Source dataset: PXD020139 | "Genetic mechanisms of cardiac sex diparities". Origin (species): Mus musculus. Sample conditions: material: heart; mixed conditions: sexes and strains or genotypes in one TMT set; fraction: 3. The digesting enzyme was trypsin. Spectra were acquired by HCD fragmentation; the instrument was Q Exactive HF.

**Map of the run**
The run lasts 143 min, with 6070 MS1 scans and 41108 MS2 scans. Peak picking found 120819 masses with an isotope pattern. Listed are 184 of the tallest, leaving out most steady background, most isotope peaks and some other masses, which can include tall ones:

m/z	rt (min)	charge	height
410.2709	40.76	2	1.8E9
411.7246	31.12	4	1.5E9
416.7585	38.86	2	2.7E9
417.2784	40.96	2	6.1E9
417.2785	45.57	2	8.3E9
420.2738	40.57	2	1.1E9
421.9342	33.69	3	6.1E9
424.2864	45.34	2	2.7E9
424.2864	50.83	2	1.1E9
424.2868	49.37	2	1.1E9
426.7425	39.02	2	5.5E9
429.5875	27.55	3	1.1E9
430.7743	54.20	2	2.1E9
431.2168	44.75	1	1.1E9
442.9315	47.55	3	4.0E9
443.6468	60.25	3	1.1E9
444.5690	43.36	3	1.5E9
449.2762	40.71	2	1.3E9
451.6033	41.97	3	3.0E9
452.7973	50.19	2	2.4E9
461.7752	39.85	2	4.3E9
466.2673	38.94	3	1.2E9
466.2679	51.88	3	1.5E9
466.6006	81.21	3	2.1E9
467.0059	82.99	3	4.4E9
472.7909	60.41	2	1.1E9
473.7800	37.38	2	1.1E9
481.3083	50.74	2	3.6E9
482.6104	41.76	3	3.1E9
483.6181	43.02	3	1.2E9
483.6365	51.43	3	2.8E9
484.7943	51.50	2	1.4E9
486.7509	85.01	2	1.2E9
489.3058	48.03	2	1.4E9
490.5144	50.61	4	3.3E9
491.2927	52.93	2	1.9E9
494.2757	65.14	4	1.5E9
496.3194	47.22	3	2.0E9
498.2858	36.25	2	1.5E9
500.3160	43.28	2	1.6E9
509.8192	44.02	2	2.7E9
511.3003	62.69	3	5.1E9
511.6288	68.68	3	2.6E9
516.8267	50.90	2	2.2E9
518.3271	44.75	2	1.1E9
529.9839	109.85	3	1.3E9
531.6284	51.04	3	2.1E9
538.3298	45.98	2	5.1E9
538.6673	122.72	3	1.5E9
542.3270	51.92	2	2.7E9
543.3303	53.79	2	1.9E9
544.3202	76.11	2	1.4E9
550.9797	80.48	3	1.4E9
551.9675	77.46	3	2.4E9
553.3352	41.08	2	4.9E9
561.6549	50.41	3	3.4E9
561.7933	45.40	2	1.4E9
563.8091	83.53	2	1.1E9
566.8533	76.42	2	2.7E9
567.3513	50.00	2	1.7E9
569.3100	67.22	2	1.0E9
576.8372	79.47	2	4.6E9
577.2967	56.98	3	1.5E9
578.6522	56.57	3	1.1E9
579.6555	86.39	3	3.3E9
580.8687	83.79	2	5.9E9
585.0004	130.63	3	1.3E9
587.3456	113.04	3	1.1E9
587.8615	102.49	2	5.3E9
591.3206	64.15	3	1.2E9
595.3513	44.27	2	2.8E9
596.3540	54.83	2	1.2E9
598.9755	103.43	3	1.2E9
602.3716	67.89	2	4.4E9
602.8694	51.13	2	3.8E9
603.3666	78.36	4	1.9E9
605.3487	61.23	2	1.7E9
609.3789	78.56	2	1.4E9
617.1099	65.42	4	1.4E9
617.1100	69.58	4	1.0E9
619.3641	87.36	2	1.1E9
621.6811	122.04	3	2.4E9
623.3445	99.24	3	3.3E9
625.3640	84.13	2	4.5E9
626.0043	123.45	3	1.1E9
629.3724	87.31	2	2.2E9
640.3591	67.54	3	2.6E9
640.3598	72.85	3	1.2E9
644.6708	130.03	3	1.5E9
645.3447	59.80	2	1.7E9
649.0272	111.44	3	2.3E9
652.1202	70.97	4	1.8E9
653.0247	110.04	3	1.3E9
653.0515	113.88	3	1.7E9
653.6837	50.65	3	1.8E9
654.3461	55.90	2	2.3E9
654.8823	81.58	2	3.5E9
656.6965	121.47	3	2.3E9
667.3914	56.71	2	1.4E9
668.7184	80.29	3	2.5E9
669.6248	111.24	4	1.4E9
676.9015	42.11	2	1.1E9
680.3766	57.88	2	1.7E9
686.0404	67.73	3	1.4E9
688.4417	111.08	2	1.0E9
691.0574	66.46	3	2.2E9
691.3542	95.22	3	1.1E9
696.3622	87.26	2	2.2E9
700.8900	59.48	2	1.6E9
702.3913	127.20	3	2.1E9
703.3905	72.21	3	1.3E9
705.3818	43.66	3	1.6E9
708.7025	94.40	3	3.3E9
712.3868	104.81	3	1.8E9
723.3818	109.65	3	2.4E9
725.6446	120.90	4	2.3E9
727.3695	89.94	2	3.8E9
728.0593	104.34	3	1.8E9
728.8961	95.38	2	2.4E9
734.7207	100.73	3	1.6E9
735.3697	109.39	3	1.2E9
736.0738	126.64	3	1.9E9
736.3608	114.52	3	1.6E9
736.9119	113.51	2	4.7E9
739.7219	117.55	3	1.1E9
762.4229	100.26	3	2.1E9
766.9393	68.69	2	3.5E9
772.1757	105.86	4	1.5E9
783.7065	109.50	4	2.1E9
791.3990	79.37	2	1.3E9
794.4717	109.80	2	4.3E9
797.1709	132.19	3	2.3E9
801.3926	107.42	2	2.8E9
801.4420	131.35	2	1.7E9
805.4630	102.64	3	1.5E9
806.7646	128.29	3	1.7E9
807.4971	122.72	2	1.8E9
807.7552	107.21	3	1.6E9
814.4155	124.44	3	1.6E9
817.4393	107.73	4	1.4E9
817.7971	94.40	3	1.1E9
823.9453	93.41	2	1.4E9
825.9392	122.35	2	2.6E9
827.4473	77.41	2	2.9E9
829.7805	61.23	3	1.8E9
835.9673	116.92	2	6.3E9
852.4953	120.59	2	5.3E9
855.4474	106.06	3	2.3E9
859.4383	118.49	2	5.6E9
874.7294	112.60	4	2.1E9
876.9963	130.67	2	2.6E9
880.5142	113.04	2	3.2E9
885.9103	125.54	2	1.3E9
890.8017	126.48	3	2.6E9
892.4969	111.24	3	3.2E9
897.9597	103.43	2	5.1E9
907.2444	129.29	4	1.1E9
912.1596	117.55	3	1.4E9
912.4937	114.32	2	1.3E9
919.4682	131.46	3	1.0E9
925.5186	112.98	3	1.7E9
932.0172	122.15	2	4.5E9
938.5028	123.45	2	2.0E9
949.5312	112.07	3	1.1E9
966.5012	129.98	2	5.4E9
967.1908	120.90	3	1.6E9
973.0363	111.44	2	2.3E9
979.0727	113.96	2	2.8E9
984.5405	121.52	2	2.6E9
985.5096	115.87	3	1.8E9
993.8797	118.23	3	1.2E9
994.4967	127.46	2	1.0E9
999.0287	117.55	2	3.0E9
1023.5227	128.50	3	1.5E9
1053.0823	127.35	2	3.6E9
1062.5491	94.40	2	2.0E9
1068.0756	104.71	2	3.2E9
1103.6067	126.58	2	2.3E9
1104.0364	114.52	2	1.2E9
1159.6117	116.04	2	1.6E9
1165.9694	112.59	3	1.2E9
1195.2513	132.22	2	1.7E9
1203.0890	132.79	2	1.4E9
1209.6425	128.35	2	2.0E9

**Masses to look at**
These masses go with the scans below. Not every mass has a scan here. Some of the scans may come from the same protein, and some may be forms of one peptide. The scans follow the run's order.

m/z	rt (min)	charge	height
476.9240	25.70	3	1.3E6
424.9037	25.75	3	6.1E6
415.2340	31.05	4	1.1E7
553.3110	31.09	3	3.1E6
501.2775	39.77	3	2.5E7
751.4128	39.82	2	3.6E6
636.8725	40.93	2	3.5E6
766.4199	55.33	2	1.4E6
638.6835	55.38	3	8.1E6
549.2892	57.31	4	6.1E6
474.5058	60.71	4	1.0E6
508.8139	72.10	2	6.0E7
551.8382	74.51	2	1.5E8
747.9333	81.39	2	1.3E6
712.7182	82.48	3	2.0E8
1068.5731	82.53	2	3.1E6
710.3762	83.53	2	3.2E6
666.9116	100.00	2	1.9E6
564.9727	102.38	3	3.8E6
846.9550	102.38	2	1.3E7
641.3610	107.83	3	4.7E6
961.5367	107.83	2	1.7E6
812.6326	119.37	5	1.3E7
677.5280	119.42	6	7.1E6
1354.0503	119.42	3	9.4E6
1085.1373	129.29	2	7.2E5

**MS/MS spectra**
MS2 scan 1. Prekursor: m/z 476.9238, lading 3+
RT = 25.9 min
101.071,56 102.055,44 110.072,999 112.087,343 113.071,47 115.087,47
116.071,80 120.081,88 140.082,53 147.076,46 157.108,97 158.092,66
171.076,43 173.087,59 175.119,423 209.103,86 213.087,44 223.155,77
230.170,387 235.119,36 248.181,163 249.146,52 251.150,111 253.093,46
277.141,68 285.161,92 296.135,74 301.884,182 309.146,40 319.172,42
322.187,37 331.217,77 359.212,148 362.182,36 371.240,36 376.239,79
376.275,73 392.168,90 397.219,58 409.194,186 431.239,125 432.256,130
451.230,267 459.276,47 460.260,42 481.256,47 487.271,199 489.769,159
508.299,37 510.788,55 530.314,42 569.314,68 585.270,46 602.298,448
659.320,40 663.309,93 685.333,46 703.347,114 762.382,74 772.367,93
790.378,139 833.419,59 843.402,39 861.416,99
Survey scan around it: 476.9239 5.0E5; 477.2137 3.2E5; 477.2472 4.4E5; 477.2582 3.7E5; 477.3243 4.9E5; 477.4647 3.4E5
Peak assignments: 175.12 (y1); 451.23 (y3); 663.31 (y5); 510.79 (y6²⁺); 409.19 (b3); 432.26 (b5²⁺); 489.77 (b6²⁺); 157.11 (y1-H2O); 158.09 (y1-NH3); 277.14 (b2-NH3); 392.17 (b3-NH3); 481.26 (b6-NH3²⁺); 102.06 (immonium E); 110.07 (immonium H); 112.09 (immonium R-NH3); 120.08 (immonium F); 230.17 (whole tag)
Putative peptide: RHDK[TMT6plex]PDFER
ID confidence: 99%
From: Titin (Ttn, A2ASS6)

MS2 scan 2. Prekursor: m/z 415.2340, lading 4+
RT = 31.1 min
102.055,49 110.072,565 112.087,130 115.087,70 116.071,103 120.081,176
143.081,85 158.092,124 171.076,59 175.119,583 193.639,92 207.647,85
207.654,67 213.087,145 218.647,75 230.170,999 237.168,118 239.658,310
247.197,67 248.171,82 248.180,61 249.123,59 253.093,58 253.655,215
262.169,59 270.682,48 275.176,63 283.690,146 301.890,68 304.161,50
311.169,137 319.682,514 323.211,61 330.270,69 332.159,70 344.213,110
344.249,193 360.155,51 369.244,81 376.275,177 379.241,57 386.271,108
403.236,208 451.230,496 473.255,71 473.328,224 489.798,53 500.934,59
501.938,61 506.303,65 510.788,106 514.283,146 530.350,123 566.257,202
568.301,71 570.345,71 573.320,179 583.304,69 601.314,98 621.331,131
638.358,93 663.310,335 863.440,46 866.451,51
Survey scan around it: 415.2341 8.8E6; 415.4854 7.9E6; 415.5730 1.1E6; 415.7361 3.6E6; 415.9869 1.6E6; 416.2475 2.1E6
Relative to scan 1, this peptide measures about 229.16 Da heavier. Recurring here: scan 1's y1, y3, y5 and y6²⁺. Moved by the same mass: that scan's b3 to 638.36.
Peak assignments: 175.12 (y1); 304.16 (y2); 451.23 (y3); 566.26 (y4); 663.31 (y5); 332.16 (y5²⁺); 510.79 (y6²⁺); 568.30 (y7²⁺); 386.27 (b1); 193.64 (b1²⁺); 262.17 (b2²⁺); 638.36 (b3); 319.68 (b3²⁺); 403.24 (b6³⁺); 158.09 (y1-NH3); 506.30 (b2-NH3); 253.66 (b2-NH3²⁺); 621.33 (b3-NH3); 311.17 (b3-NH3²⁺); 489.80 (b4-NH3²⁺); 213.09 (int(PD)); 253.09 (int(HD)); 360.16 (int(PDF)); 570.35 (int(DK[TMT6plex]P)); 102.06 (immonium E); 110.07 (immonium H); 112.09 (immonium R-NH3); 120.08 (immonium F); 230.17 (whole tag)
Putative peptide: [TMT6plex]-RHDK[TMT6plex]PDFER
ID confidence: 99%
From: Titin (Ttn, A2ASS6)

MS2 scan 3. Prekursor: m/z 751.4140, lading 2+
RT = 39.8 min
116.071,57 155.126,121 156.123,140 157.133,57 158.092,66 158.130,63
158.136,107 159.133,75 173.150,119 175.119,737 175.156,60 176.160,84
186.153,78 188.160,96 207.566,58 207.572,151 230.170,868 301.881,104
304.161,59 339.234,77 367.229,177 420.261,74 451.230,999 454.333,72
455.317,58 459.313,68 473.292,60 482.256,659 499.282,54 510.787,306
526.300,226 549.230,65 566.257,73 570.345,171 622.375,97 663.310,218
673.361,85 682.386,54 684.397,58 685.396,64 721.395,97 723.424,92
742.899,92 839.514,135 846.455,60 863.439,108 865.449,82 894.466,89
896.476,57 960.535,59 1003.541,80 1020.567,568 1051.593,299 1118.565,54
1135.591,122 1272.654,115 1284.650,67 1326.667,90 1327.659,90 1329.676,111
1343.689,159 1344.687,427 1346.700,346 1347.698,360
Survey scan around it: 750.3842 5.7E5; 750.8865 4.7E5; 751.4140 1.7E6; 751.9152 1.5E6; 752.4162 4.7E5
Against scan 1, the neutral mass is about 73.06 Da heavier. Shared peaks include scan 1's y1, y3, y5 and y6²⁺. Moved by the same mass, divided by the ion's charge: that scan's b3 to 482.26 (b2 here), b6²⁺ to 526.30 (b5²⁺ here).
Peak assignments: 175.12 (y1); 304.16 (y2); 451.23 (y3); 566.26 (y4); 663.31 (y5); 1020.57 (y6); 510.79 (y6²⁺); 1135.59 (y7); 367.23 (b1); 482.26 (b2); 839.51 (b3); 1051.59 (b5); 526.30 (b5²⁺); 158.09 (y1-NH3); 549.23 (y4-NH3); 1003.54 (y6-NH3); 1118.57 (y7-NH3); 339.23 (a1); 742.90 (precursor-NH3²⁺); 455.32 (int(K[TMT6plex]P)); 473.29 (int(DK[TMT6plex])); 570.35 (int(DK[TMT6plex]P)); 230.17 (whole tag)
Putative peptide: [TMT6plex]-HDK[TMT6plex]PDFER
ID confidence: 99%
From: Titin (Ttn, A2ASS6)

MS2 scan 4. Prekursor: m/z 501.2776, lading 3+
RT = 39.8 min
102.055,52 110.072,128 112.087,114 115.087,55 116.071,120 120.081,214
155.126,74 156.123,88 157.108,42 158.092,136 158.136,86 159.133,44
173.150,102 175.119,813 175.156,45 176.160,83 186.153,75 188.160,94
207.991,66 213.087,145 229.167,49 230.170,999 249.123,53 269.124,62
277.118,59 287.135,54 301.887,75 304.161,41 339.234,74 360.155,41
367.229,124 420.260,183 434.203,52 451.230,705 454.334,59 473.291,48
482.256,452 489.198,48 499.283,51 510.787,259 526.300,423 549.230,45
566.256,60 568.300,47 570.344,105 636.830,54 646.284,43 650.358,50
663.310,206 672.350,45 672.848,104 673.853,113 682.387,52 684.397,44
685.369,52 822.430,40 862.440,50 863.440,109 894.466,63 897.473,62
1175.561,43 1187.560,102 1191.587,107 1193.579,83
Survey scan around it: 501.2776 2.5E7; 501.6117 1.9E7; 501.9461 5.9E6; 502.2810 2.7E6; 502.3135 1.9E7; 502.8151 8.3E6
The same neutral mass as scan 3, in a different charge state and at about the same time. Shared peaks include scan 3's b2, b5²⁺, y1, y2, y3, y4, y5 and y6²⁺.
Peak assignments: 175.12 (y1); 304.16 (y2); 451.23 (y3); 566.26 (y4); 663.31 (y5); 510.79 (y6²⁺); 568.30 (y7²⁺); 367.23 (b1); 482.26 (b2); 420.26 (b3²⁺); 526.30 (b5²⁺); 157.11 (y1-H2O); 158.09 (y1-NH3); 287.14 (y2-NH3); 434.20 (y3-NH3); 549.23 (y4-NH3); 646.28 (y5-NH3); 339.23 (a1); 213.09 (int(PD)); 249.12 (int(FE-CO)); 277.12 (int(FE)); 360.16 (int(PDF)); 473.29 (int(DK[TMT6plex])); 489.20 (int(PDFE)); 570.34 (int(DK[TMT6plex]P)); 685.37 (int(DK[TMT6plex]PD)); 102.06 (immonium E); 110.07 (immonium H); 112.09 (immonium R-NH3); 120.08 (immonium F); 230.17 (whole tag)
Putative peptide: [TMT6plex]-HDK[TMT6plex]PDFER
ID confidence: 99%
From: Titin (Ttn, A2ASS6)

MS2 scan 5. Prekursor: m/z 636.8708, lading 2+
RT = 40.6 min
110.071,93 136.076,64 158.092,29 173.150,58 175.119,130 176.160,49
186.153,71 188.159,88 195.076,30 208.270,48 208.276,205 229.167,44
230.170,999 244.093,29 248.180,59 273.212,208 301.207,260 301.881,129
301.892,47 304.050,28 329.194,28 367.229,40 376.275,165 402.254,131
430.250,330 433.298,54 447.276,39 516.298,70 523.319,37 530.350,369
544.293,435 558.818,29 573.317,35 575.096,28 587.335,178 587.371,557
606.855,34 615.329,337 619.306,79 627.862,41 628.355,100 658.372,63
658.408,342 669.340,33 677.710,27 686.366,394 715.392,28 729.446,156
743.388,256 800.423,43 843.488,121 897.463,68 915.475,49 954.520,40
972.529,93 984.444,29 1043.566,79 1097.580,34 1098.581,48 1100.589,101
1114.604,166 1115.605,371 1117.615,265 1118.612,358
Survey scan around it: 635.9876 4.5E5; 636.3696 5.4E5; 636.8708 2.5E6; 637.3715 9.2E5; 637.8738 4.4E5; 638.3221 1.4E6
Peak assignments: 376.28 (y1); 433.30 (y2); 530.35 (y3); 587.37 (y4); 658.41 (y5); 729.45 (y6); 843.49 (y7); 972.53 (y8); 301.21 (b1); 430.25 (b2); 544.29 (b3); 615.33 (b4); 686.37 (b5); 743.39 (b6); 897.46 (b8); 954.52 (y8-H2O); 669.34 (b5-NH3); 273.21 (a1); 402.25 (a2); 516.30 (a3); 587.34 (a4); 658.37 (a5); 715.39 (a6); 627.86 (precursor-H2O²⁺); 628.36 (precursor-NH3²⁺); 244.09 (int(EN)); 230.17 (whole tag)
Putative peptide: [TMT6plex]-AENAAGPGK[TMT6plex]
ID confidence: 99%
From: Titin (Ttn, A2ASS6)

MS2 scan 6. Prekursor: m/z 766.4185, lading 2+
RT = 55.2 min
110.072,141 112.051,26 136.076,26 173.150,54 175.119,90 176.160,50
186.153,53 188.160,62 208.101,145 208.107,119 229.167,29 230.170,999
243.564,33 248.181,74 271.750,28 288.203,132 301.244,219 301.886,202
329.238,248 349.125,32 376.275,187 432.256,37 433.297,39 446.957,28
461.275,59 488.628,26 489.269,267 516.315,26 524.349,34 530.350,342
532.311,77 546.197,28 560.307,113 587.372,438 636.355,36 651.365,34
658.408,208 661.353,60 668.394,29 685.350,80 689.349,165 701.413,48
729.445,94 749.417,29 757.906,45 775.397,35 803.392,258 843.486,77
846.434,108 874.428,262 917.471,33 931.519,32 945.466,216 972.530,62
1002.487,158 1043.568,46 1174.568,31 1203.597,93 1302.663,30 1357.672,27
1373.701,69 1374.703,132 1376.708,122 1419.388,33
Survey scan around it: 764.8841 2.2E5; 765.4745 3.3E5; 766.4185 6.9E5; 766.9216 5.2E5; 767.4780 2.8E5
Relative to scan 5, the neutral mass is about 259.10 Da heavier. Recurring here: scan 5's y1, y2, y3, y4, y5, y6, y7 and y8. Moved by the same mass: scan 5's b1 to 560.31 (b3 here), b2 to 689.35 (b4 here), b3 to 803.39 (b5 here), b4 to 874.43 (b6 here), b5 to 945.47 (b7 here).
Peak assignments: 376.28 (y1); 433.30 (y2); 530.35 (y3); 587.37 (y4); 658.41 (y5); 729.45 (y6); 843.49 (y7); 972.53 (y8); 1043.57 (y9); 1203.60 (y10); 329.24 (b1); 489.27 (b2); 560.31 (b3); 689.35 (b4); 803.39 (b5); 874.43 (b6); 945.47 (b7); 1002.49 (b8); 301.24 (a1); 461.28 (a2); 532.31 (a3); 661.35 (a4); 775.40 (a5); 846.43 (a6); 917.47 (a7); 757.91 (precursor-NH3²⁺); 230.17 (whole tag)
Putative peptide: [TMT6plex]-VC[Carbamidomethyl]AENAAGPGK[TMT6plex]
ID confidence: 99%
From: Titin (Ttn, A2ASS6)

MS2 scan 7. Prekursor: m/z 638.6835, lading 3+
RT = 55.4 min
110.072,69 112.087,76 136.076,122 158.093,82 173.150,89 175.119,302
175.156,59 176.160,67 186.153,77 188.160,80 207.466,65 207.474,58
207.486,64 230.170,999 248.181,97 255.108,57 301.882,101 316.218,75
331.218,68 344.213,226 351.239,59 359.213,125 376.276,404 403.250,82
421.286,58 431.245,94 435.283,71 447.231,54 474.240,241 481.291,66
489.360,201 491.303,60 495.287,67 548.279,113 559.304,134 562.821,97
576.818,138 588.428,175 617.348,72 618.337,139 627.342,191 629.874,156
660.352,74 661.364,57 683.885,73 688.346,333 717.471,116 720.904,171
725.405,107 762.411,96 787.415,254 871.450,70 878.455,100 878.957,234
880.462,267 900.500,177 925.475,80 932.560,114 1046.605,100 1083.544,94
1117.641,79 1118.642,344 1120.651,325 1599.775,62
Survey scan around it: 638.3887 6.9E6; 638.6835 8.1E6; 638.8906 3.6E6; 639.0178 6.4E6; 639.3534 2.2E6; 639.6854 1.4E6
Peak assignments: 175.12 (y1); 447.23 (y4); 548.28 (y5); 661.36 (y6); 762.41 (y7); 925.48 (y8); 1083.54 (y10); 720.90 (y11²⁺); 359.21 (b1); 474.24 (b2); 495.29 (b5²⁺); 576.82 (b6²⁺); 627.34 (b7²⁺); 683.89 (b8²⁺); 158.09 (y1-NH3); 618.34 (b7-H2O²⁺); 725.41 (b9-H2O²⁺); 331.22 (a1); 112.09 (immonium R-NH3); 136.08 (immonium Y); 230.17 (whole tag)
Putative peptide: [TMT6plex]-EDK[TMT6plex]GTYTITASNR
ID confidence: 99%
From: Titin (Ttn, A2ASS6)

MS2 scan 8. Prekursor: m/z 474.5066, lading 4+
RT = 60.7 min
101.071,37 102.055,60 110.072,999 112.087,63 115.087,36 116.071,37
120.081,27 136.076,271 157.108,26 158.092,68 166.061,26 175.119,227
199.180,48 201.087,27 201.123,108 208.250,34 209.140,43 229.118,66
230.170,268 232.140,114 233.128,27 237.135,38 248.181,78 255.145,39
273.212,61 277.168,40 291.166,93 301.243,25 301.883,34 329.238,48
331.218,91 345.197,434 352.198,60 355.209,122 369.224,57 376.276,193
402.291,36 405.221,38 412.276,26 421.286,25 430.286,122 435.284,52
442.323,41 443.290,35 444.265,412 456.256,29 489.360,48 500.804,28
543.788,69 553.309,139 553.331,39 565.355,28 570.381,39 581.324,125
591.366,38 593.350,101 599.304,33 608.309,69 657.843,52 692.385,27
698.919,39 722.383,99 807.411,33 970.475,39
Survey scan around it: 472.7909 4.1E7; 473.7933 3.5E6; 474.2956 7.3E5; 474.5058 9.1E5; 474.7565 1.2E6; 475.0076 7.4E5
Peak assignments: 175.12 (y1); 369.22 (y3); 456.26 (y4); 553.31 (y5); 355.21 (y6²⁺); 543.79 (y9²⁺); 608.31 (y10²⁺); 657.84 (y11²⁺); 345.20 (b1); 444.27 (b2); 581.32 (b3); 291.17 (b3²⁺); 405.22 (b5²⁺); 157.11 (y1-H2O); 158.09 (y1-NH3); 255.15 (y2-NH3); 352.20 (y3-NH3); 692.39 (y6-NH3); 807.41 (y7-NH3); 970.48 (y8-NH3); 599.30 (y10-H2O²⁺); 553.33 (a3); 201.12 (int(VE-CO)); 209.14 (int(VH-CO)); 229.12 (int(VE)); 237.14 (int(VH)); 102.06 (immonium E); 110.07 (immonium H); 112.09 (immonium R-NH3); 136.08 (immonium Y); 230.17 (whole tag)
Putative peptide: [TMT6plex]-N[Deamidated]VHVEVYDRPSPPR
ID confidence: 99%
From: Titin (Ttn, A2ASS6)

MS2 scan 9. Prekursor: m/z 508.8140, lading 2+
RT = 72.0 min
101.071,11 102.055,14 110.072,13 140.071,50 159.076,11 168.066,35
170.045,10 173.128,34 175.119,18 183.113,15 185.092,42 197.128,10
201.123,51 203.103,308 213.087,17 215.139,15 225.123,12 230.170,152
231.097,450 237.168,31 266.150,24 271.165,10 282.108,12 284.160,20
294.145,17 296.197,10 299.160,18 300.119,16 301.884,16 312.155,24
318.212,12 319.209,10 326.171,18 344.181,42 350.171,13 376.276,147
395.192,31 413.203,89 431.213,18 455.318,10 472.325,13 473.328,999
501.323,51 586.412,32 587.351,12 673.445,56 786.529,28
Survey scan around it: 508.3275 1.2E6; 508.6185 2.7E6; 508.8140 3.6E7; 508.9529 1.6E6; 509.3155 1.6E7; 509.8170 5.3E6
Peak assignments: 376.28 (y1); 473.33 (y2); 586.41 (y3); 673.45 (y4); 786.53 (y5); 231.10 (b2); 344.18 (b3); 431.21 (b4); 455.32 (y2-H2O); 213.09 (b2-H2O); 326.17 (b3-H2O); 413.20 (b4-H2O); 203.10 (a2); 173.13 (int(LS-CO)); 183.11 (int(LS-H2O)); 201.12 (int(LS)); 102.06 (immonium E); 230.17 (whole tag)
Putative peptide: TELSIPK[TMT6plex]
ID confidence: 98%
From: Titin (Ttn, A2ASS6)

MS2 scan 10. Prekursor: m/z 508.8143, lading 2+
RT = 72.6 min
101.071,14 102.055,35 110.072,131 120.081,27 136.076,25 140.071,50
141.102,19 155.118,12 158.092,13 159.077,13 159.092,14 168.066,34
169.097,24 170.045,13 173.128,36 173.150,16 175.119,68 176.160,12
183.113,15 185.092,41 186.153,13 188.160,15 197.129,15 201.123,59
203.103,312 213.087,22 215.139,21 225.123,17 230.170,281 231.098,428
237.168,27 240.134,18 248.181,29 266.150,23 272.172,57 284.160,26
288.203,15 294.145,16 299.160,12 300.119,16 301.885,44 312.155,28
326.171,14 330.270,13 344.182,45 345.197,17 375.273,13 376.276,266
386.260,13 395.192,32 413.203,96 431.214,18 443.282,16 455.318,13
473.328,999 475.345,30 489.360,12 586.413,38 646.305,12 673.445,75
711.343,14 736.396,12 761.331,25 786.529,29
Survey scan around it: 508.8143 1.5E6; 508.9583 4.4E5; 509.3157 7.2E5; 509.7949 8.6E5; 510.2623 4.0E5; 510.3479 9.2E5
Same precursor as scan 9. The peaks in common include scan 9's b2, b3, b4, y1, y2, y3, y4 and y5.
Peak assignments: 376.28 (y1); 473.33 (y2); 586.41 (y3); 673.45 (y4); 786.53 (y5); 231.10 (b2); 344.18 (b3); 431.21 (b4); 455.32 (y2-H2O); 213.09 (b2-H2O); 326.17 (b3-H2O); 413.20 (b4-H2O); 203.10 (a2); 173.13 (int(LS-CO)); 183.11 (int(LS-H2O)); 201.12 (int(LS)); 102.06 (immonium E); 230.17 (whole tag)
Putative peptide: TELSIPK[TMT6plex]
ID confidence: 98%
From: Titin (Ttn, A2ASS6)

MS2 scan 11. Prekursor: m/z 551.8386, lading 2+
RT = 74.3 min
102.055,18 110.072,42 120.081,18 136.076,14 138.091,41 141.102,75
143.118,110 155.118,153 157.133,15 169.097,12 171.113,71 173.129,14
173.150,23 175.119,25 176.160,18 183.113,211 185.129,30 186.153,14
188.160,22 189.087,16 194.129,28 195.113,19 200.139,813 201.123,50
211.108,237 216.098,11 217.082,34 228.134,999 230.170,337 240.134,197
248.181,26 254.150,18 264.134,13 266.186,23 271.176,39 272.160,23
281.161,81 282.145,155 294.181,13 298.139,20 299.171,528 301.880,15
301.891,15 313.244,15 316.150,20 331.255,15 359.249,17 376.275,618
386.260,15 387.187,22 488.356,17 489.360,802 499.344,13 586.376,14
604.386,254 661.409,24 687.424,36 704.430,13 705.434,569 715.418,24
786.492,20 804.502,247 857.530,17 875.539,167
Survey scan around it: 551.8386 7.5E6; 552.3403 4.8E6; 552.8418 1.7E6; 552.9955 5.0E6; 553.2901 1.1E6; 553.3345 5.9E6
Peak assignments: 376.28 (y1); 489.36 (y2); 604.39 (y3); 705.43 (y4); 804.50 (y5); 875.54 (y6); 228.13 (b2); 299.17 (b3); 359.25 (y1-NH3); 586.38 (y3-H2O); 687.42 (y4-H2O); 786.49 (y5-H2O); 857.53 (y6-H2O); 211.11 (b2-NH3); 281.16 (b3-H2O); 282.15 (b3-NH3); 200.14 (a2); 271.18 (a3); 143.12 (int(AV-CO)); 157.13 (int(LA-CO)); 171.11 (int(AV)); 173.13 (int(VT-CO)); 183.11 (int(VT-H2O)); 185.13 (int(LA)); 189.09 (int(TD-CO)); 201.12 (int(VT)); 217.08 (int(TD)); 254.15 (int(AVT-H2O)); 272.16 (int(AVT)); 298.14 (int(VTD-H2O)); 316.15 (int(VTD)); 387.19 (int(AVTD)); 230.17 (whole tag)
Putative peptide: NLAVTDIK[TMT6plex]
ID confidence: 99%
From: Titin (Ttn, A2ASS6)

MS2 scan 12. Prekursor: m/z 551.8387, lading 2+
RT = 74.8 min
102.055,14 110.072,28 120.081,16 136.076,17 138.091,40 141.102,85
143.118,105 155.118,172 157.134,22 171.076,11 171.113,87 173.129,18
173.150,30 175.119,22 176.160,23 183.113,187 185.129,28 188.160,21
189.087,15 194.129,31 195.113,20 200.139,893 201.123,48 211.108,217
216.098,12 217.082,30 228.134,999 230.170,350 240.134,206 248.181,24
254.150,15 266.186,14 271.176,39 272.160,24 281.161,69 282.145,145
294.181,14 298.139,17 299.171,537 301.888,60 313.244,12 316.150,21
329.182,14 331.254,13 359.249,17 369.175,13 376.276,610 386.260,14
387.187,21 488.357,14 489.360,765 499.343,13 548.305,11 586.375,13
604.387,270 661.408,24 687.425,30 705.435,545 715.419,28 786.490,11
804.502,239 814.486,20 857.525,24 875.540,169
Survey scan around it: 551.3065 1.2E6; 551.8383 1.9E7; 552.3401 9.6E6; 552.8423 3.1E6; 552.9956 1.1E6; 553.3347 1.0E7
The same precursor as scan 11 and at about the same time. Recurring here: scan 11's b2, b3, y1, y2, y3, y4, y5 and y6.
Peak assignments: 376.28 (y1); 489.36 (y2); 604.39 (y3); 705.44 (y4); 804.50 (y5); 875.54 (y6); 228.13 (b2); 299.17 (b3); 359.25 (y1-NH3); 586.38 (y3-H2O); 687.43 (y4-H2O); 786.49 (y5-H2O); 857.53 (y6-H2O); 211.11 (b2-NH3); 281.16 (b3-H2O); 282.15 (b3-NH3); 200.14 (a2); 271.18 (a3); 143.12 (int(AV-CO)); 157.13 (int(LA-CO)); 171.11 (int(AV)); 173.13 (int(VT-CO)); 183.11 (int(VT-H2O)); 185.13 (int(LA)); 189.09 (int(TD-CO)); 201.12 (int(VT)); 217.08 (int(TD)); 254.15 (int(AVT-H2O)); 272.16 (int(AVT)); 298.14 (int(VTD-H2O)); 316.15 (int(VTD)); 387.19 (int(AVTD)); 230.17 (whole tag)
Putative peptide: NLAVTDIK[TMT6plex]
ID confidence: 99%
From: Titin (Ttn, A2ASS6)

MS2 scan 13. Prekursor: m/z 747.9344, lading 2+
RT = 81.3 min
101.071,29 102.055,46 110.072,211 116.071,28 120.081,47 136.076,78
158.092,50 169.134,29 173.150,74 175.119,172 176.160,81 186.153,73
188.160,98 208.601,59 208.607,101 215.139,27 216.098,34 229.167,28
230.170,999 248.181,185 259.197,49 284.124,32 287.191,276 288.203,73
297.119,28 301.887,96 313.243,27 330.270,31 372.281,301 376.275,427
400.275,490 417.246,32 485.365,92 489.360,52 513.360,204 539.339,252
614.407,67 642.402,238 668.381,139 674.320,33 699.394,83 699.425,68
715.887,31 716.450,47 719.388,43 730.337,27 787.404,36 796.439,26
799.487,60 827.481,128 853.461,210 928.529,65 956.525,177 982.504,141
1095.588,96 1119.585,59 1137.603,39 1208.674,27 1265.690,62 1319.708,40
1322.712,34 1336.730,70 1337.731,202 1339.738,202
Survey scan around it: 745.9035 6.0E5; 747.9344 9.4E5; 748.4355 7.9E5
Peak assignments: 376.28 (y1); 539.34 (y2); 668.38 (y3); 796.44 (y4); 853.46 (y5); 982.50 (y6); 1095.59 (y7); 1208.67 (y8); 287.19 (b1); 400.28 (b2); 513.36 (b3); 642.40 (b4); 699.43 (b5); 827.48 (b6); 956.53 (b7); 1119.59 (b8); 259.20 (a1); 372.28 (a2); 485.37 (a3); 614.41 (a4); 799.49 (a6); 928.53 (a7); 101.07 (immonium Q); 102.06 (immonium E); 136.08 (immonium Y); 230.17 (whole tag)
Putative peptide: [TMT6plex]-GLIEGQEYK[TMT6plex]
ID confidence: 99%
From: Titin (Ttn, A2ASS6)

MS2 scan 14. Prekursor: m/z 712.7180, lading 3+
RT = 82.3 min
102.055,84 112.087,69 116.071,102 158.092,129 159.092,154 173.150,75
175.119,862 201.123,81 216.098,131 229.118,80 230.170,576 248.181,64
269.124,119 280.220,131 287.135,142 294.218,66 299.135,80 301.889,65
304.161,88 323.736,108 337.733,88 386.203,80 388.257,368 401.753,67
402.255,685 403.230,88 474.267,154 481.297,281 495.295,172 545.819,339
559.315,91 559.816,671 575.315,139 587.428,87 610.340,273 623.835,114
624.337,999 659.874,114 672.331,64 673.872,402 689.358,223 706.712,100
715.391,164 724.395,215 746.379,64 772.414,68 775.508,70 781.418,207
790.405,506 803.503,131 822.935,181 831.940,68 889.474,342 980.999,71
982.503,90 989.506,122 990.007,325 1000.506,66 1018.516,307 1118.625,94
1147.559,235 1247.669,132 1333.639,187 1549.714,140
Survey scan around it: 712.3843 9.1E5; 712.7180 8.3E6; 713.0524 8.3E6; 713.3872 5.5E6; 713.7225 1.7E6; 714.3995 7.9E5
Peak assignments: 175.12 (y1); 304.16 (y2); 403.23 (y3); 474.27 (y4); 575.32 (y5); 689.36 (y6); 790.41 (y7); 889.47 (y8); 1018.52 (y9); 1147.56 (y10); 1333.64 (y11); 1549.71 (y13); 587.43 (b1); 294.22 (b1²⁺); 337.73 (b2²⁺); 803.50 (b3); 402.26 (b3²⁺); 495.30 (b4²⁺); 1118.63 (b5); 559.82 (b5²⁺); 1247.67 (b6); 624.34 (b6²⁺); 673.87 (b7²⁺); 724.40 (b8²⁺); 781.42 (b9²⁺); 831.94 (b10²⁺); 158.09 (y1-NH3); 287.14 (y2-NH3); 386.20 (y3-NH3); 672.33 (y6-NH3); 1000.51 (y9-H2O); 715.39 (b8-H2O²⁺); 772.41 (b9-H2O²⁺); 822.94 (b10-H2O²⁺); 775.51 (a3); 706.71 (precursor-H2O³⁺); 201.12 (int(VT)); 216.10 (int(TN)); 229.12 (int(EV)); 102.06 (immonium E); 112.09 (immonium R-NH3); 159.09 (immonium W); 230.17 (whole tag)
Putative peptide: [TMT6plex]-K[TMT6plex]SEWEEVTNTAVER
ID confidence: 99%
From: Titin (Ttn, A2ASS6)

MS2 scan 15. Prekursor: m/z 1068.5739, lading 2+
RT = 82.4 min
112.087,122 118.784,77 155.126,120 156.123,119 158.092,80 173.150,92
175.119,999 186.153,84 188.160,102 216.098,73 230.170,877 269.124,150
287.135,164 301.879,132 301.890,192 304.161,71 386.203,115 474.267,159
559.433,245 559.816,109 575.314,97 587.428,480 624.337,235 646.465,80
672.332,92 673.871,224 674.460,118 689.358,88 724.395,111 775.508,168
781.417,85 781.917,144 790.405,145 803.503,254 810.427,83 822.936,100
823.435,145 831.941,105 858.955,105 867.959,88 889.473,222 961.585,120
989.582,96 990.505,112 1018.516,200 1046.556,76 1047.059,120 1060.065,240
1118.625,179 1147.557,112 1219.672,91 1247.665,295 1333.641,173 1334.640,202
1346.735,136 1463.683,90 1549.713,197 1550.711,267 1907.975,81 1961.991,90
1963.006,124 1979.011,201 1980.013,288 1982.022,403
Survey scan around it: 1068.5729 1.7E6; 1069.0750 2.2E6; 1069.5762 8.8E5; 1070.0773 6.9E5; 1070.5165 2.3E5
The same neutral mass as scan 14, in a different charge state and at about the same time. The peaks in common include that scan's y5, y6, y7, y8, y9, y10, y11 and y13.
Peak assignments: 175.12 (y1); 304.16 (y2); 474.27 (y4); 575.31 (y5); 689.36 (y6); 790.41 (y7); 889.47 (y8); 1018.52 (y9); 1147.56 (y10); 1333.64 (y11); 1549.71 (y13); 587.43 (b1); 674.46 (b2); 803.50 (b3); 989.58 (b4); 1118.63 (b5); 1247.67 (b6); 1346.74 (b7); 673.87 (b7²⁺); 724.40 (b8²⁺); 781.42 (b9²⁺); 831.94 (b10²⁺); 158.09 (y1-NH3); 287.14 (y2-NH3); 386.20 (y3-NH3); 672.33 (y6-NH3); 822.94 (b10-H2O²⁺); 559.43 (a1); 646.47 (a2); 775.51 (a3); 961.59 (a4); 1219.67 (a6); 1060.07 (precursor-NH3²⁺); 216.10 (int(TN)); 112.09 (immonium R-NH3); 230.17 (whole tag); 781.92 (b9²⁺ iso1); 823.44 (b10-H2O²⁺ iso1); 1334.64 (y11 iso1); 1550.71 (y13 iso1)
Putative peptide: [TMT6plex]-K[TMT6plex]SEWEEVTNTAVER
ID confidence: 99%
From: Titin (Ttn, A2ASS6)

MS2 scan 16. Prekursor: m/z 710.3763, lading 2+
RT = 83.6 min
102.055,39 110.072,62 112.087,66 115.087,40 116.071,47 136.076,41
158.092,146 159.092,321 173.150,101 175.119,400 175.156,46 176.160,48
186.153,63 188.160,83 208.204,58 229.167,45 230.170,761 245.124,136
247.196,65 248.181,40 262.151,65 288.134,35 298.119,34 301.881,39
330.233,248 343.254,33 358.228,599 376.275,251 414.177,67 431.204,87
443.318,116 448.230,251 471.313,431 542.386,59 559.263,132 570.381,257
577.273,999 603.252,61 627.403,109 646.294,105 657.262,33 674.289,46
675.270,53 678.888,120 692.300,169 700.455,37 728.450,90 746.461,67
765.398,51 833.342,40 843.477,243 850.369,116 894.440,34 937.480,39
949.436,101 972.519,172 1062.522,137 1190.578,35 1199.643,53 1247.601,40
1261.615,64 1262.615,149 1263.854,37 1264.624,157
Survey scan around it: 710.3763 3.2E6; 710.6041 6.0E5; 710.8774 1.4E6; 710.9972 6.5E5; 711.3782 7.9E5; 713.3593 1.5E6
Peak assignments: 175.12 (y1); 262.15 (y2); 448.23 (y3); 577.27 (y4); 692.30 (y5); 850.37 (y7); 949.44 (y8); 1062.52 (y9); 358.23 (b1); 471.31 (b2); 570.38 (b3); 627.40 (b4); 728.45 (b5); 843.48 (b6); 972.52 (b7); 158.09 (y1-NH3); 245.12 (y2-NH3); 431.20 (y3-NH3); 559.26 (y4-H2O); 674.29 (y5-H2O); 675.27 (y5-NH3); 833.34 (y7-NH3); 330.23 (a1); 443.32 (a2); 542.39 (a3); 700.46 (a5); 102.06 (immonium E); 112.09 (immonium R-NH3); 159.09 (immonium W); 230.17 (whole tag)
Putative peptide: [TMT6plex]-QLVGTN[Deamidated]EWSR
ID confidence: 99%
From: Titin (Ttn, A2ASS6)

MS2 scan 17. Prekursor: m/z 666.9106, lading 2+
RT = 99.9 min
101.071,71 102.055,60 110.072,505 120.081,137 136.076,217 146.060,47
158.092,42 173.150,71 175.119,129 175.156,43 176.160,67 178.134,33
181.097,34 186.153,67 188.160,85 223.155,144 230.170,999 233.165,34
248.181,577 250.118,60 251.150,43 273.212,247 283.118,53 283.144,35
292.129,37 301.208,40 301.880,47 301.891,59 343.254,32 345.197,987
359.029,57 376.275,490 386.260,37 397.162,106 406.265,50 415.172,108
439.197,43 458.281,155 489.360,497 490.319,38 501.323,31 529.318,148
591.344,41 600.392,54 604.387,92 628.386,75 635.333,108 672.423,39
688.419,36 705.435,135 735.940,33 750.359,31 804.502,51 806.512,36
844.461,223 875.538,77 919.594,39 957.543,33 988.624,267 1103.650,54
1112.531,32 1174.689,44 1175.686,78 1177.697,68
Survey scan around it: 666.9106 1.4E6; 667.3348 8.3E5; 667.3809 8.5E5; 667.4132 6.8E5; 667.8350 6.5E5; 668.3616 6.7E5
Compared with scan 12, this peptide measures about 230.14 Da heavier. The peaks in common include that scan's y1, y2, y3, y4, y5 and y6. Shifted by that mass: scan 12's b2 to 458.28, b3 to 529.32.
Peak assignments: 376.28 (y1); 489.36 (y2); 604.39 (y3); 705.44 (y4); 804.50 (y5); 875.54 (y6); 988.62 (y7); 345.20 (b1); 458.28 (b2); 529.32 (b3); 628.39 (b4); 844.46 (b6); 957.54 (b7); 501.32 (a3); 600.39 (a4); 230.17 (whole tag)
Putative peptide: [TMT6plex]-N[Deamidated]LAVTDIK[TMT6plex]
ID confidence: 99%
From: Titin (Ttn, A2ASS6)

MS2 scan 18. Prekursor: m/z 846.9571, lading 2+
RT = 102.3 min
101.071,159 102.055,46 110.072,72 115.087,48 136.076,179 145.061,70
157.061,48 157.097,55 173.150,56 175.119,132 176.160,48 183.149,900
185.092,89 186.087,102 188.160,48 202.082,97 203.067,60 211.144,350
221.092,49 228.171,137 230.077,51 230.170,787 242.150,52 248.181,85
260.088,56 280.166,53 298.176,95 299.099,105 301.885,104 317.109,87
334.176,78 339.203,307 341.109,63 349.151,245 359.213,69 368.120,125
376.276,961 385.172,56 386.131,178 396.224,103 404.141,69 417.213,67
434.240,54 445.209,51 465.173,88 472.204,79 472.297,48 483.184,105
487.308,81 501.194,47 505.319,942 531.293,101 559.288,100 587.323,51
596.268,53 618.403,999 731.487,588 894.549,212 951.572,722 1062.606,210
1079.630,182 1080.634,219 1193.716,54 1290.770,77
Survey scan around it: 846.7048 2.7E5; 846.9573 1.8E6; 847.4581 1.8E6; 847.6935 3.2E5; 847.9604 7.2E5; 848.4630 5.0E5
Peak assignments: 376.28 (y1); 505.32 (y2); 618.40 (y3); 731.49 (y4); 894.55 (y5); 951.57 (y6); 1079.63 (y7); 203.07 (b2); 260.09 (b3); 317.11 (b4); 404.14 (b5); 501.19 (b6); 487.31 (y2-H2O); 1062.61 (y7-NH3); 299.10 (b4-H2O); 386.13 (b5-H2O); 483.18 (b6-H2O); 596.27 (b7-H2O); 145.06 (int(GS)); 157.10 (int(SP-CO)); 183.15 (int(PI-CO)); 185.09 (int(SP)); 186.09 (int(QG)); 202.08 (int(GGS)); 211.14 (int(PI)); 221.09 (int(GY)); 230.08 (int(DGG)); 242.15 (int(IQ)); 280.17 (int(SPI-H2O)); 298.18 (int(SPI)); 334.18 (int(GYI)); 339.20 (int(PIQ)); 349.15 (int(QGY)); 396.22 (int(PIQG)); 559.29 (int(PIQGY)); 101.07 (immonium Q); 102.06 (immonium E); 136.08 (immonium Y); 230.17 (whole tag); 1080.63 (y7 iso1)
Putative peptide: SDGGSPIQGYIIEK[TMT6plex]
ID confidence: 99%
From: Titin (Ttn, A2ASS6)

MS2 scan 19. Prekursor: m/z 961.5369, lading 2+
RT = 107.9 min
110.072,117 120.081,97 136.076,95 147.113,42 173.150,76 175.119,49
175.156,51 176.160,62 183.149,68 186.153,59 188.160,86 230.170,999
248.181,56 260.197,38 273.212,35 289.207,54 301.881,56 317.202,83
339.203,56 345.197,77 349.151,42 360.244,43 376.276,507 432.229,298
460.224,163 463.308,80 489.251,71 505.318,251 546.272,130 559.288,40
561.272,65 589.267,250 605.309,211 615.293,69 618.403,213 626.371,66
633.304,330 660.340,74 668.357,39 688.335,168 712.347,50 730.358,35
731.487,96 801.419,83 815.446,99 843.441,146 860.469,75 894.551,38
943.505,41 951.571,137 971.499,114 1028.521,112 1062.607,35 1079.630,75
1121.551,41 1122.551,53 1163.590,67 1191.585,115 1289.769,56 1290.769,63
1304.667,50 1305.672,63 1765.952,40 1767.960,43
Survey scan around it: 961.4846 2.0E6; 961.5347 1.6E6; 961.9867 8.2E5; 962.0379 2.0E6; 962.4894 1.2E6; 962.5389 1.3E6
Compared with scan 18, the neutral mass is about 229.16 Da heavier. The peaks in common include that scan's y1, y2, y3, y4, y5, y6 and y7. Shifted by that mass: scan 18's b2 to 432.23, b3 to 489.25, b4 to 546.27, b5 to 633.30, b6 to 730.36.
Peak assignments: 376.28 (y1); 505.32 (y2); 618.40 (y3); 731.49 (y4); 894.55 (y5); 951.57 (y6); 1079.63 (y7); 1289.77 (y9); 317.20 (b1); 432.23 (b2); 489.25 (b3); 546.27 (b4); 633.30 (b5); 730.36 (b6); 843.44 (b7); 971.50 (b8); 1028.52 (b9); 1191.59 (b10); 1304.67 (b11); 1062.61 (y7-NH3); 615.29 (b5-H2O); 712.35 (b6-H2O); 289.21 (a1); 605.31 (a5); 815.45 (a7); 943.51 (a8); 1163.59 (a10); 339.20 (int(PIQ)); 349.15 (int(QGY)); 559.29 (int(PIQGY)); 136.08 (immonium Y); 230.17 (whole tag); 1290.77 (y9 iso1); 1305.67 (b11 iso1)
Putative peptide: [TMT6plex]-SDGGSPIQGYIIEK[TMT6plex]
ID confidence: 99%
From: Titin (Ttn, A2ASS6)
Apparently also in the isolation window: [TMT6plex]-DDEVIC[Carbamidomethyl]TSFYSK[TMT6plex], 2+, precursor 961.49. Ions: 460.22 (b2); 463.31 (y2); 589.27 (b3); 626.37 (y3); 688.34 (b4); 801.42 (b5); 860.47 (y5); 1121.55 (y7)

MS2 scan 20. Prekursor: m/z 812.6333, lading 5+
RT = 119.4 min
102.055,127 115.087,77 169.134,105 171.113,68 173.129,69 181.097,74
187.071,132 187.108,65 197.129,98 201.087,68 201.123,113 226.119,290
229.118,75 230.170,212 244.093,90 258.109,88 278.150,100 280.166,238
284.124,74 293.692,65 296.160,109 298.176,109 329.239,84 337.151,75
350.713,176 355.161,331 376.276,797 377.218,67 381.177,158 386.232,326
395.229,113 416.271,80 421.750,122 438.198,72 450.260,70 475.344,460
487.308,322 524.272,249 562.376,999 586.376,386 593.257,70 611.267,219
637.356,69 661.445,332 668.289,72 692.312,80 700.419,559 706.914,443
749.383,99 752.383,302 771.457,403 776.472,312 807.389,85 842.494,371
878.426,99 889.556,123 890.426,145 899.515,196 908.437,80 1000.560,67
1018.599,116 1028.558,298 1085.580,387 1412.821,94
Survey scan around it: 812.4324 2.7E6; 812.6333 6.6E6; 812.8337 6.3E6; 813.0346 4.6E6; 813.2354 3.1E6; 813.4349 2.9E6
Peak assignments: 376.28 (y1); 475.34 (y2); 562.38 (y3); 661.45 (y4); 776.47 (y5); 889.56 (y6); 1018.60 (y7); 1412.82 (y11); 706.91 (y11²⁺); 329.24 (b1); 416.27 (b2); 487.31 (b3); 586.38 (b4); 700.42 (b5); 771.46 (b6); 842.49 (b7); 899.52 (b8); 1028.56 (b9); 1085.58 (b10); 1000.56 (a9); 169.13 (int(PV-CO)); 171.11 (int(AV)); 173.13 (int(VT-CO)); 187.07 (int(GE)); 187.11 (int(VS)); 197.13 (int(PV)); 201.09 (int(AE)); 201.12 (int(VT)); 226.12 (int(PQ)); 229.12 (int(VE)); 244.09 (int(GEG)); 258.11 (int(QE)); 278.15 (int(PPT-H2O)); 280.17 (int(PVT-H2O)); 284.12 (int(EGP)); 296.16 (int(PPT)); 298.18 (int(PVT)); 337.15 (int(EPQ-H2O)); 355.16 (int(EPQ)); 381.18 (int(EGPP)); 395.23 (int(PPTV)); 524.27 (int(PPTVE)); 611.27 (int(PPGETE)); 637.36 (int(PPTVEL)); 102.06 (immonium E); 230.17 (whole tag)
Putative peptide: [TMT6plex]-VSAVNAAGEGPPGETEPVTVAEPQEPPTVELDVSVK[TMT6plex] with an M+1 precursor
ID confidence: 99%
From: Titin (Ttn, A2ASS6)

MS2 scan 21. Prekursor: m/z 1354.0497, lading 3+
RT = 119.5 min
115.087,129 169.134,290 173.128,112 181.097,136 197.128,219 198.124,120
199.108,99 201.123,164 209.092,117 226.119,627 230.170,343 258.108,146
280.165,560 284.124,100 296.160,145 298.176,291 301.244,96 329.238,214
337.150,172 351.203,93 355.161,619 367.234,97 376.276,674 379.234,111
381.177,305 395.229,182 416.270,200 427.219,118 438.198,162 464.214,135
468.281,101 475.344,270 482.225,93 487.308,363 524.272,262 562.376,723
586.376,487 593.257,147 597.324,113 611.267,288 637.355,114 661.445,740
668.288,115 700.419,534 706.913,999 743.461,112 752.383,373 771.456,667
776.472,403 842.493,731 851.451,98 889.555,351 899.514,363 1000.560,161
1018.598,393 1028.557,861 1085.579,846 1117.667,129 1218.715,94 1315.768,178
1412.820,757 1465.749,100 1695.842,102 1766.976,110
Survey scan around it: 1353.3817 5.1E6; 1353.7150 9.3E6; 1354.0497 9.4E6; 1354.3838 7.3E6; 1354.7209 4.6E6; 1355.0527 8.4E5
Peak assignments: 376.28 (y1); 475.34 (y2); 562.38 (y3); 661.45 (y4); 776.47 (y5); 889.56 (y6); 1018.60 (y7); 1117.67 (y8); 1218.72 (y9); 1315.77 (y10); 1412.82 (y11); 706.91 (y11²⁺); 1766.98 (y14); 329.24 (b1); 416.27 (b2); 487.31 (b3); 586.38 (b4); 700.42 (b5); 771.46 (b6); 842.49 (b7); 899.51 (b8); 1028.56 (b9); 1085.58 (b10); 1465.75 (b14); 1695.84 (b16); 301.24 (a1); 743.46 (a6); 1000.56 (a9); 169.13 (int(PV-CO)); 173.13 (int(VT-CO)); 181.10 (int(PT-H2O)); 197.13 (int(PV)); 198.12 (int(PQ-CO)); 199.11 (int(PT)); 201.12 (int(VT)); 226.12 (int(PQ)); 258.11 (int(QE)); 280.17 (int(PVT-H2O)); 284.12 (int(EGP)); 296.16 (int(PPT)); 298.18 (int(PVT)); 337.15 (int(EPQ-H2O)); 355.16 (int(EPQ)); 381.18 (int(EGPP)); 395.23 (int(PPTV)); 427.22 (int(TEPV)); 468.28 (int(PVTVA)); 482.23 (int(PPGET)); 524.27 (int(PPTVE)); 597.32 (int(PVTVAE)); 611.27 (int(PPGETE)); 637.36 (int(PPTVEL)); 230.17 (whole tag)
Putative peptide: [TMT6plex]-VSAVNAAGEGPPGETEPVTVAEPQEPPTVELDVSVK[TMT6plex] with an M+2 precursor
ID confidence: 99%
From: Titin (Ttn, A2ASS6)

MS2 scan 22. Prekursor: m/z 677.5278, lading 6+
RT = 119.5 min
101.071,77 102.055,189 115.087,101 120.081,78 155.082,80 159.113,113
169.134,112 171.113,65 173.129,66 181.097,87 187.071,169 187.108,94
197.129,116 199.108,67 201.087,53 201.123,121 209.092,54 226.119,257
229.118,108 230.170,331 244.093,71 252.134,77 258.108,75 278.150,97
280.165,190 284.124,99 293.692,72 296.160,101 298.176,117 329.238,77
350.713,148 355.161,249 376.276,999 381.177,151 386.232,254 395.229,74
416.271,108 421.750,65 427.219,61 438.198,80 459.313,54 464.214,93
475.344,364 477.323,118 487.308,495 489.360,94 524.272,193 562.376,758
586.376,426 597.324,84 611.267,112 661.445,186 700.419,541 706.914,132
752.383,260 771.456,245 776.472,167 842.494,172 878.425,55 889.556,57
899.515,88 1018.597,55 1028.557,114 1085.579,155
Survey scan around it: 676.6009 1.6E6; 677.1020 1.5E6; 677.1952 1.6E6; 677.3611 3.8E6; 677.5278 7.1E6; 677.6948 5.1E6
Peak assignments: 376.28 (y1); 475.34 (y2); 562.38 (y3); 661.45 (y4); 776.47 (y5); 889.56 (y6); 1018.60 (y7); 706.91 (y11²⁺); 329.24 (b1); 416.27 (b2); 487.31 (b3); 586.38 (b4); 700.42 (b5); 771.46 (b6); 842.49 (b7); 899.52 (b8); 1028.56 (b9); 1085.58 (b10); 459.31 (a3); 155.08 (int(GP)); 159.11 (int(VS-CO)); 169.13 (int(PV-CO)); 171.11 (int(AV)); 173.13 (int(VT-CO)); 181.10 (int(PT-H2O)); 187.07 (int(GE)); 187.11 (int(VS)); 197.13 (int(PV)); 199.11 (int(PT)); 201.09 (int(AE)); 201.12 (int(VT)); 226.12 (int(PQ)); 229.12 (int(VE)); 244.09 (int(GEG)); 252.13 (int(GPP)); 258.11 (int(QE)); 278.15 (int(PPT-H2O)); 280.17 (int(PVT-H2O)); 284.12 (int(EGP)); 296.16 (int(PPT)); 298.18 (int(PVT)); 355.16 (int(EPQ)); 381.18 (int(EGPP)); 395.23 (int(PPTV)); 427.22 (int(TEPV)); 524.27 (int(PPTVE)); 597.32 (int(PVTVAE)); 611.27 (int(PPGETE)); 101.07 (immonium Q); 102.06 (immonium E); 230.17 (whole tag)
Putative peptide: [TMT6plex]-VSAVNAAGEGPPGETEPVTVAEPQEPPTVELDVSVK[TMT6plex] with an M+2 precursor
ID confidence: 98%
From: Titin (Ttn, A2ASS6)

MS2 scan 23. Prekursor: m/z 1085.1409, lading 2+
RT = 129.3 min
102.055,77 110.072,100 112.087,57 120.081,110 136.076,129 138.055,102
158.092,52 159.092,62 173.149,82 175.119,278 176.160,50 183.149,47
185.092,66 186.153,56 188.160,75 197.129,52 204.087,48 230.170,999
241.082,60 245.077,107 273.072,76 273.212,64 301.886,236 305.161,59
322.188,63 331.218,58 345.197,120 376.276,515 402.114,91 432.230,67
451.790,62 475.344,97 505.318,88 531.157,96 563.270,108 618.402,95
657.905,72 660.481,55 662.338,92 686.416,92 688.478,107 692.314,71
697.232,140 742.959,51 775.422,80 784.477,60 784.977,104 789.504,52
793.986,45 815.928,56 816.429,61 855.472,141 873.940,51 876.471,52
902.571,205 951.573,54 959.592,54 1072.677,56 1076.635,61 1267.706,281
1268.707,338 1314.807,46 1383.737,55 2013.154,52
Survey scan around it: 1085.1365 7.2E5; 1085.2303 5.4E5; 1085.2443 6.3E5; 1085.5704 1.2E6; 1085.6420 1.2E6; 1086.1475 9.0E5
Peak assignments: 175.12 (y1); 322.19 (y2); 855.47 (y7); 1267.71 (y11); 331.22 (b1); 688.48 (b2); 902.57 (b4); 959.59 (b5); 1072.68 (b6); 1314.81 (b8); 657.91 (b8²⁺); 686.42 (b9²⁺); 742.96 (b10²⁺); 158.09 (y1-NH3); 305.16 (y2-NH3); 784.48 (b11-H2O²⁺); 660.48 (a2); 102.06 (immonium E); 112.09 (immonium R-NH3); 120.08 (immonium F); 136.08 (immonium Y); 230.17 (whole tag); 784.98 (b11-H2O²⁺ iso1); 1268.71 (y11 iso1)
Putative peptide: [TMT6plex]-TK[TMT6plex]VDGLLEGLTYVFR
ID confidence: 99%
From: Titin (Ttn, A2ASS6)

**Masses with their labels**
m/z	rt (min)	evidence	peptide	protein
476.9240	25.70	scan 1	RHDK[TMT6plex]PDFER	Ttn
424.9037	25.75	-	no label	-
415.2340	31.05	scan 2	[TMT6plex]-RHDK[TMT6plex]PDFER	Ttn
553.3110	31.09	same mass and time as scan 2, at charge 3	[TMT6plex]-RHDK[TMT6plex]PDFER	Ttn
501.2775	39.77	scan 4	[TMT6plex]-HDK[TMT6plex]PDFER	Ttn
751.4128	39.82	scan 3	[TMT6plex]-HDK[TMT6plex]PDFER	Ttn
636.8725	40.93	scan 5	[TMT6plex]-AENAAGPGK[TMT6plex]	Ttn
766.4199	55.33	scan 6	[TMT6plex]-VC[Carbamidomethyl]AENAAGPGK[TMT6plex]	Ttn
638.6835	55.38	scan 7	[TMT6plex]-EDK[TMT6plex]GTYTITASNR	Ttn
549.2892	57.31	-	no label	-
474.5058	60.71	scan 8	[TMT6plex]-N[Deamidated]VHVEVYDRPSPPR	Ttn
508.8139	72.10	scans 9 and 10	TELSIPK[TMT6plex]	Ttn
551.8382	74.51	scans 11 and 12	NLAVTDIK[TMT6plex]	Ttn
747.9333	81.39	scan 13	[TMT6plex]-GLIEGQEYK[TMT6plex]	Ttn
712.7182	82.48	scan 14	[TMT6plex]-K[TMT6plex]SEWEEVTNTAVER	Ttn
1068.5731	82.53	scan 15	[TMT6plex]-K[TMT6plex]SEWEEVTNTAVER	Ttn
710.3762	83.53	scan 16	[TMT6plex]-QLVGTN[Deamidated]EWSR	Ttn
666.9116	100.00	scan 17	[TMT6plex]-N[Deamidated]LAVTDIK[TMT6plex]	Ttn
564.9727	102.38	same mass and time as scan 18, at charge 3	SDGGSPIQGYIIEK[TMT6plex]	Ttn
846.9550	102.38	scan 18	SDGGSPIQGYIIEK[TMT6plex]	Ttn
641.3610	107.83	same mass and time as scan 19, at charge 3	[TMT6plex]-SDGGSPIQGYIIEK[TMT6plex]	Ttn
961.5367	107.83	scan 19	[TMT6plex]-SDGGSPIQGYIIEK[TMT6plex]	Ttn
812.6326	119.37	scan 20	[TMT6plex]-VSAVNAAGEGPPGETEPVTVAEPQEPPTVELDVSVK[TMT6plex] with an M+1 precursor	Ttn
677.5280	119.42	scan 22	[TMT6plex]-VSAVNAAGEGPPGETEPVTVAEPQEPPTVELDVSVK[TMT6plex] with an M+2 precursor	Ttn
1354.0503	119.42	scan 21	[TMT6plex]-VSAVNAAGEGPPGETEPVTVAEPQEPPTVELDVSVK[TMT6plex] with an M+2 precursor	Ttn
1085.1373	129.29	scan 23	[TMT6plex]-TK[TMT6plex]VDGLLEGLTYVFR	Ttn

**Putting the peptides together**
- Scans 1, 2, 3, 4, 5, 6, 7, 8, 9, 10, 11, 12, 13, 14, 15, 16, 17, 18, 19, 20, 21, 22 and 23: 14 peptides of Titin (Ttn, A2ASS6). These scans cover residues 16750-16775, 16830-16839, 16865-16900, 17047-17055, 17109-17122, 17124-17132, 17249-17255, 17259-17271, 17278-17299 and 17332-17345 of its 35213 residues.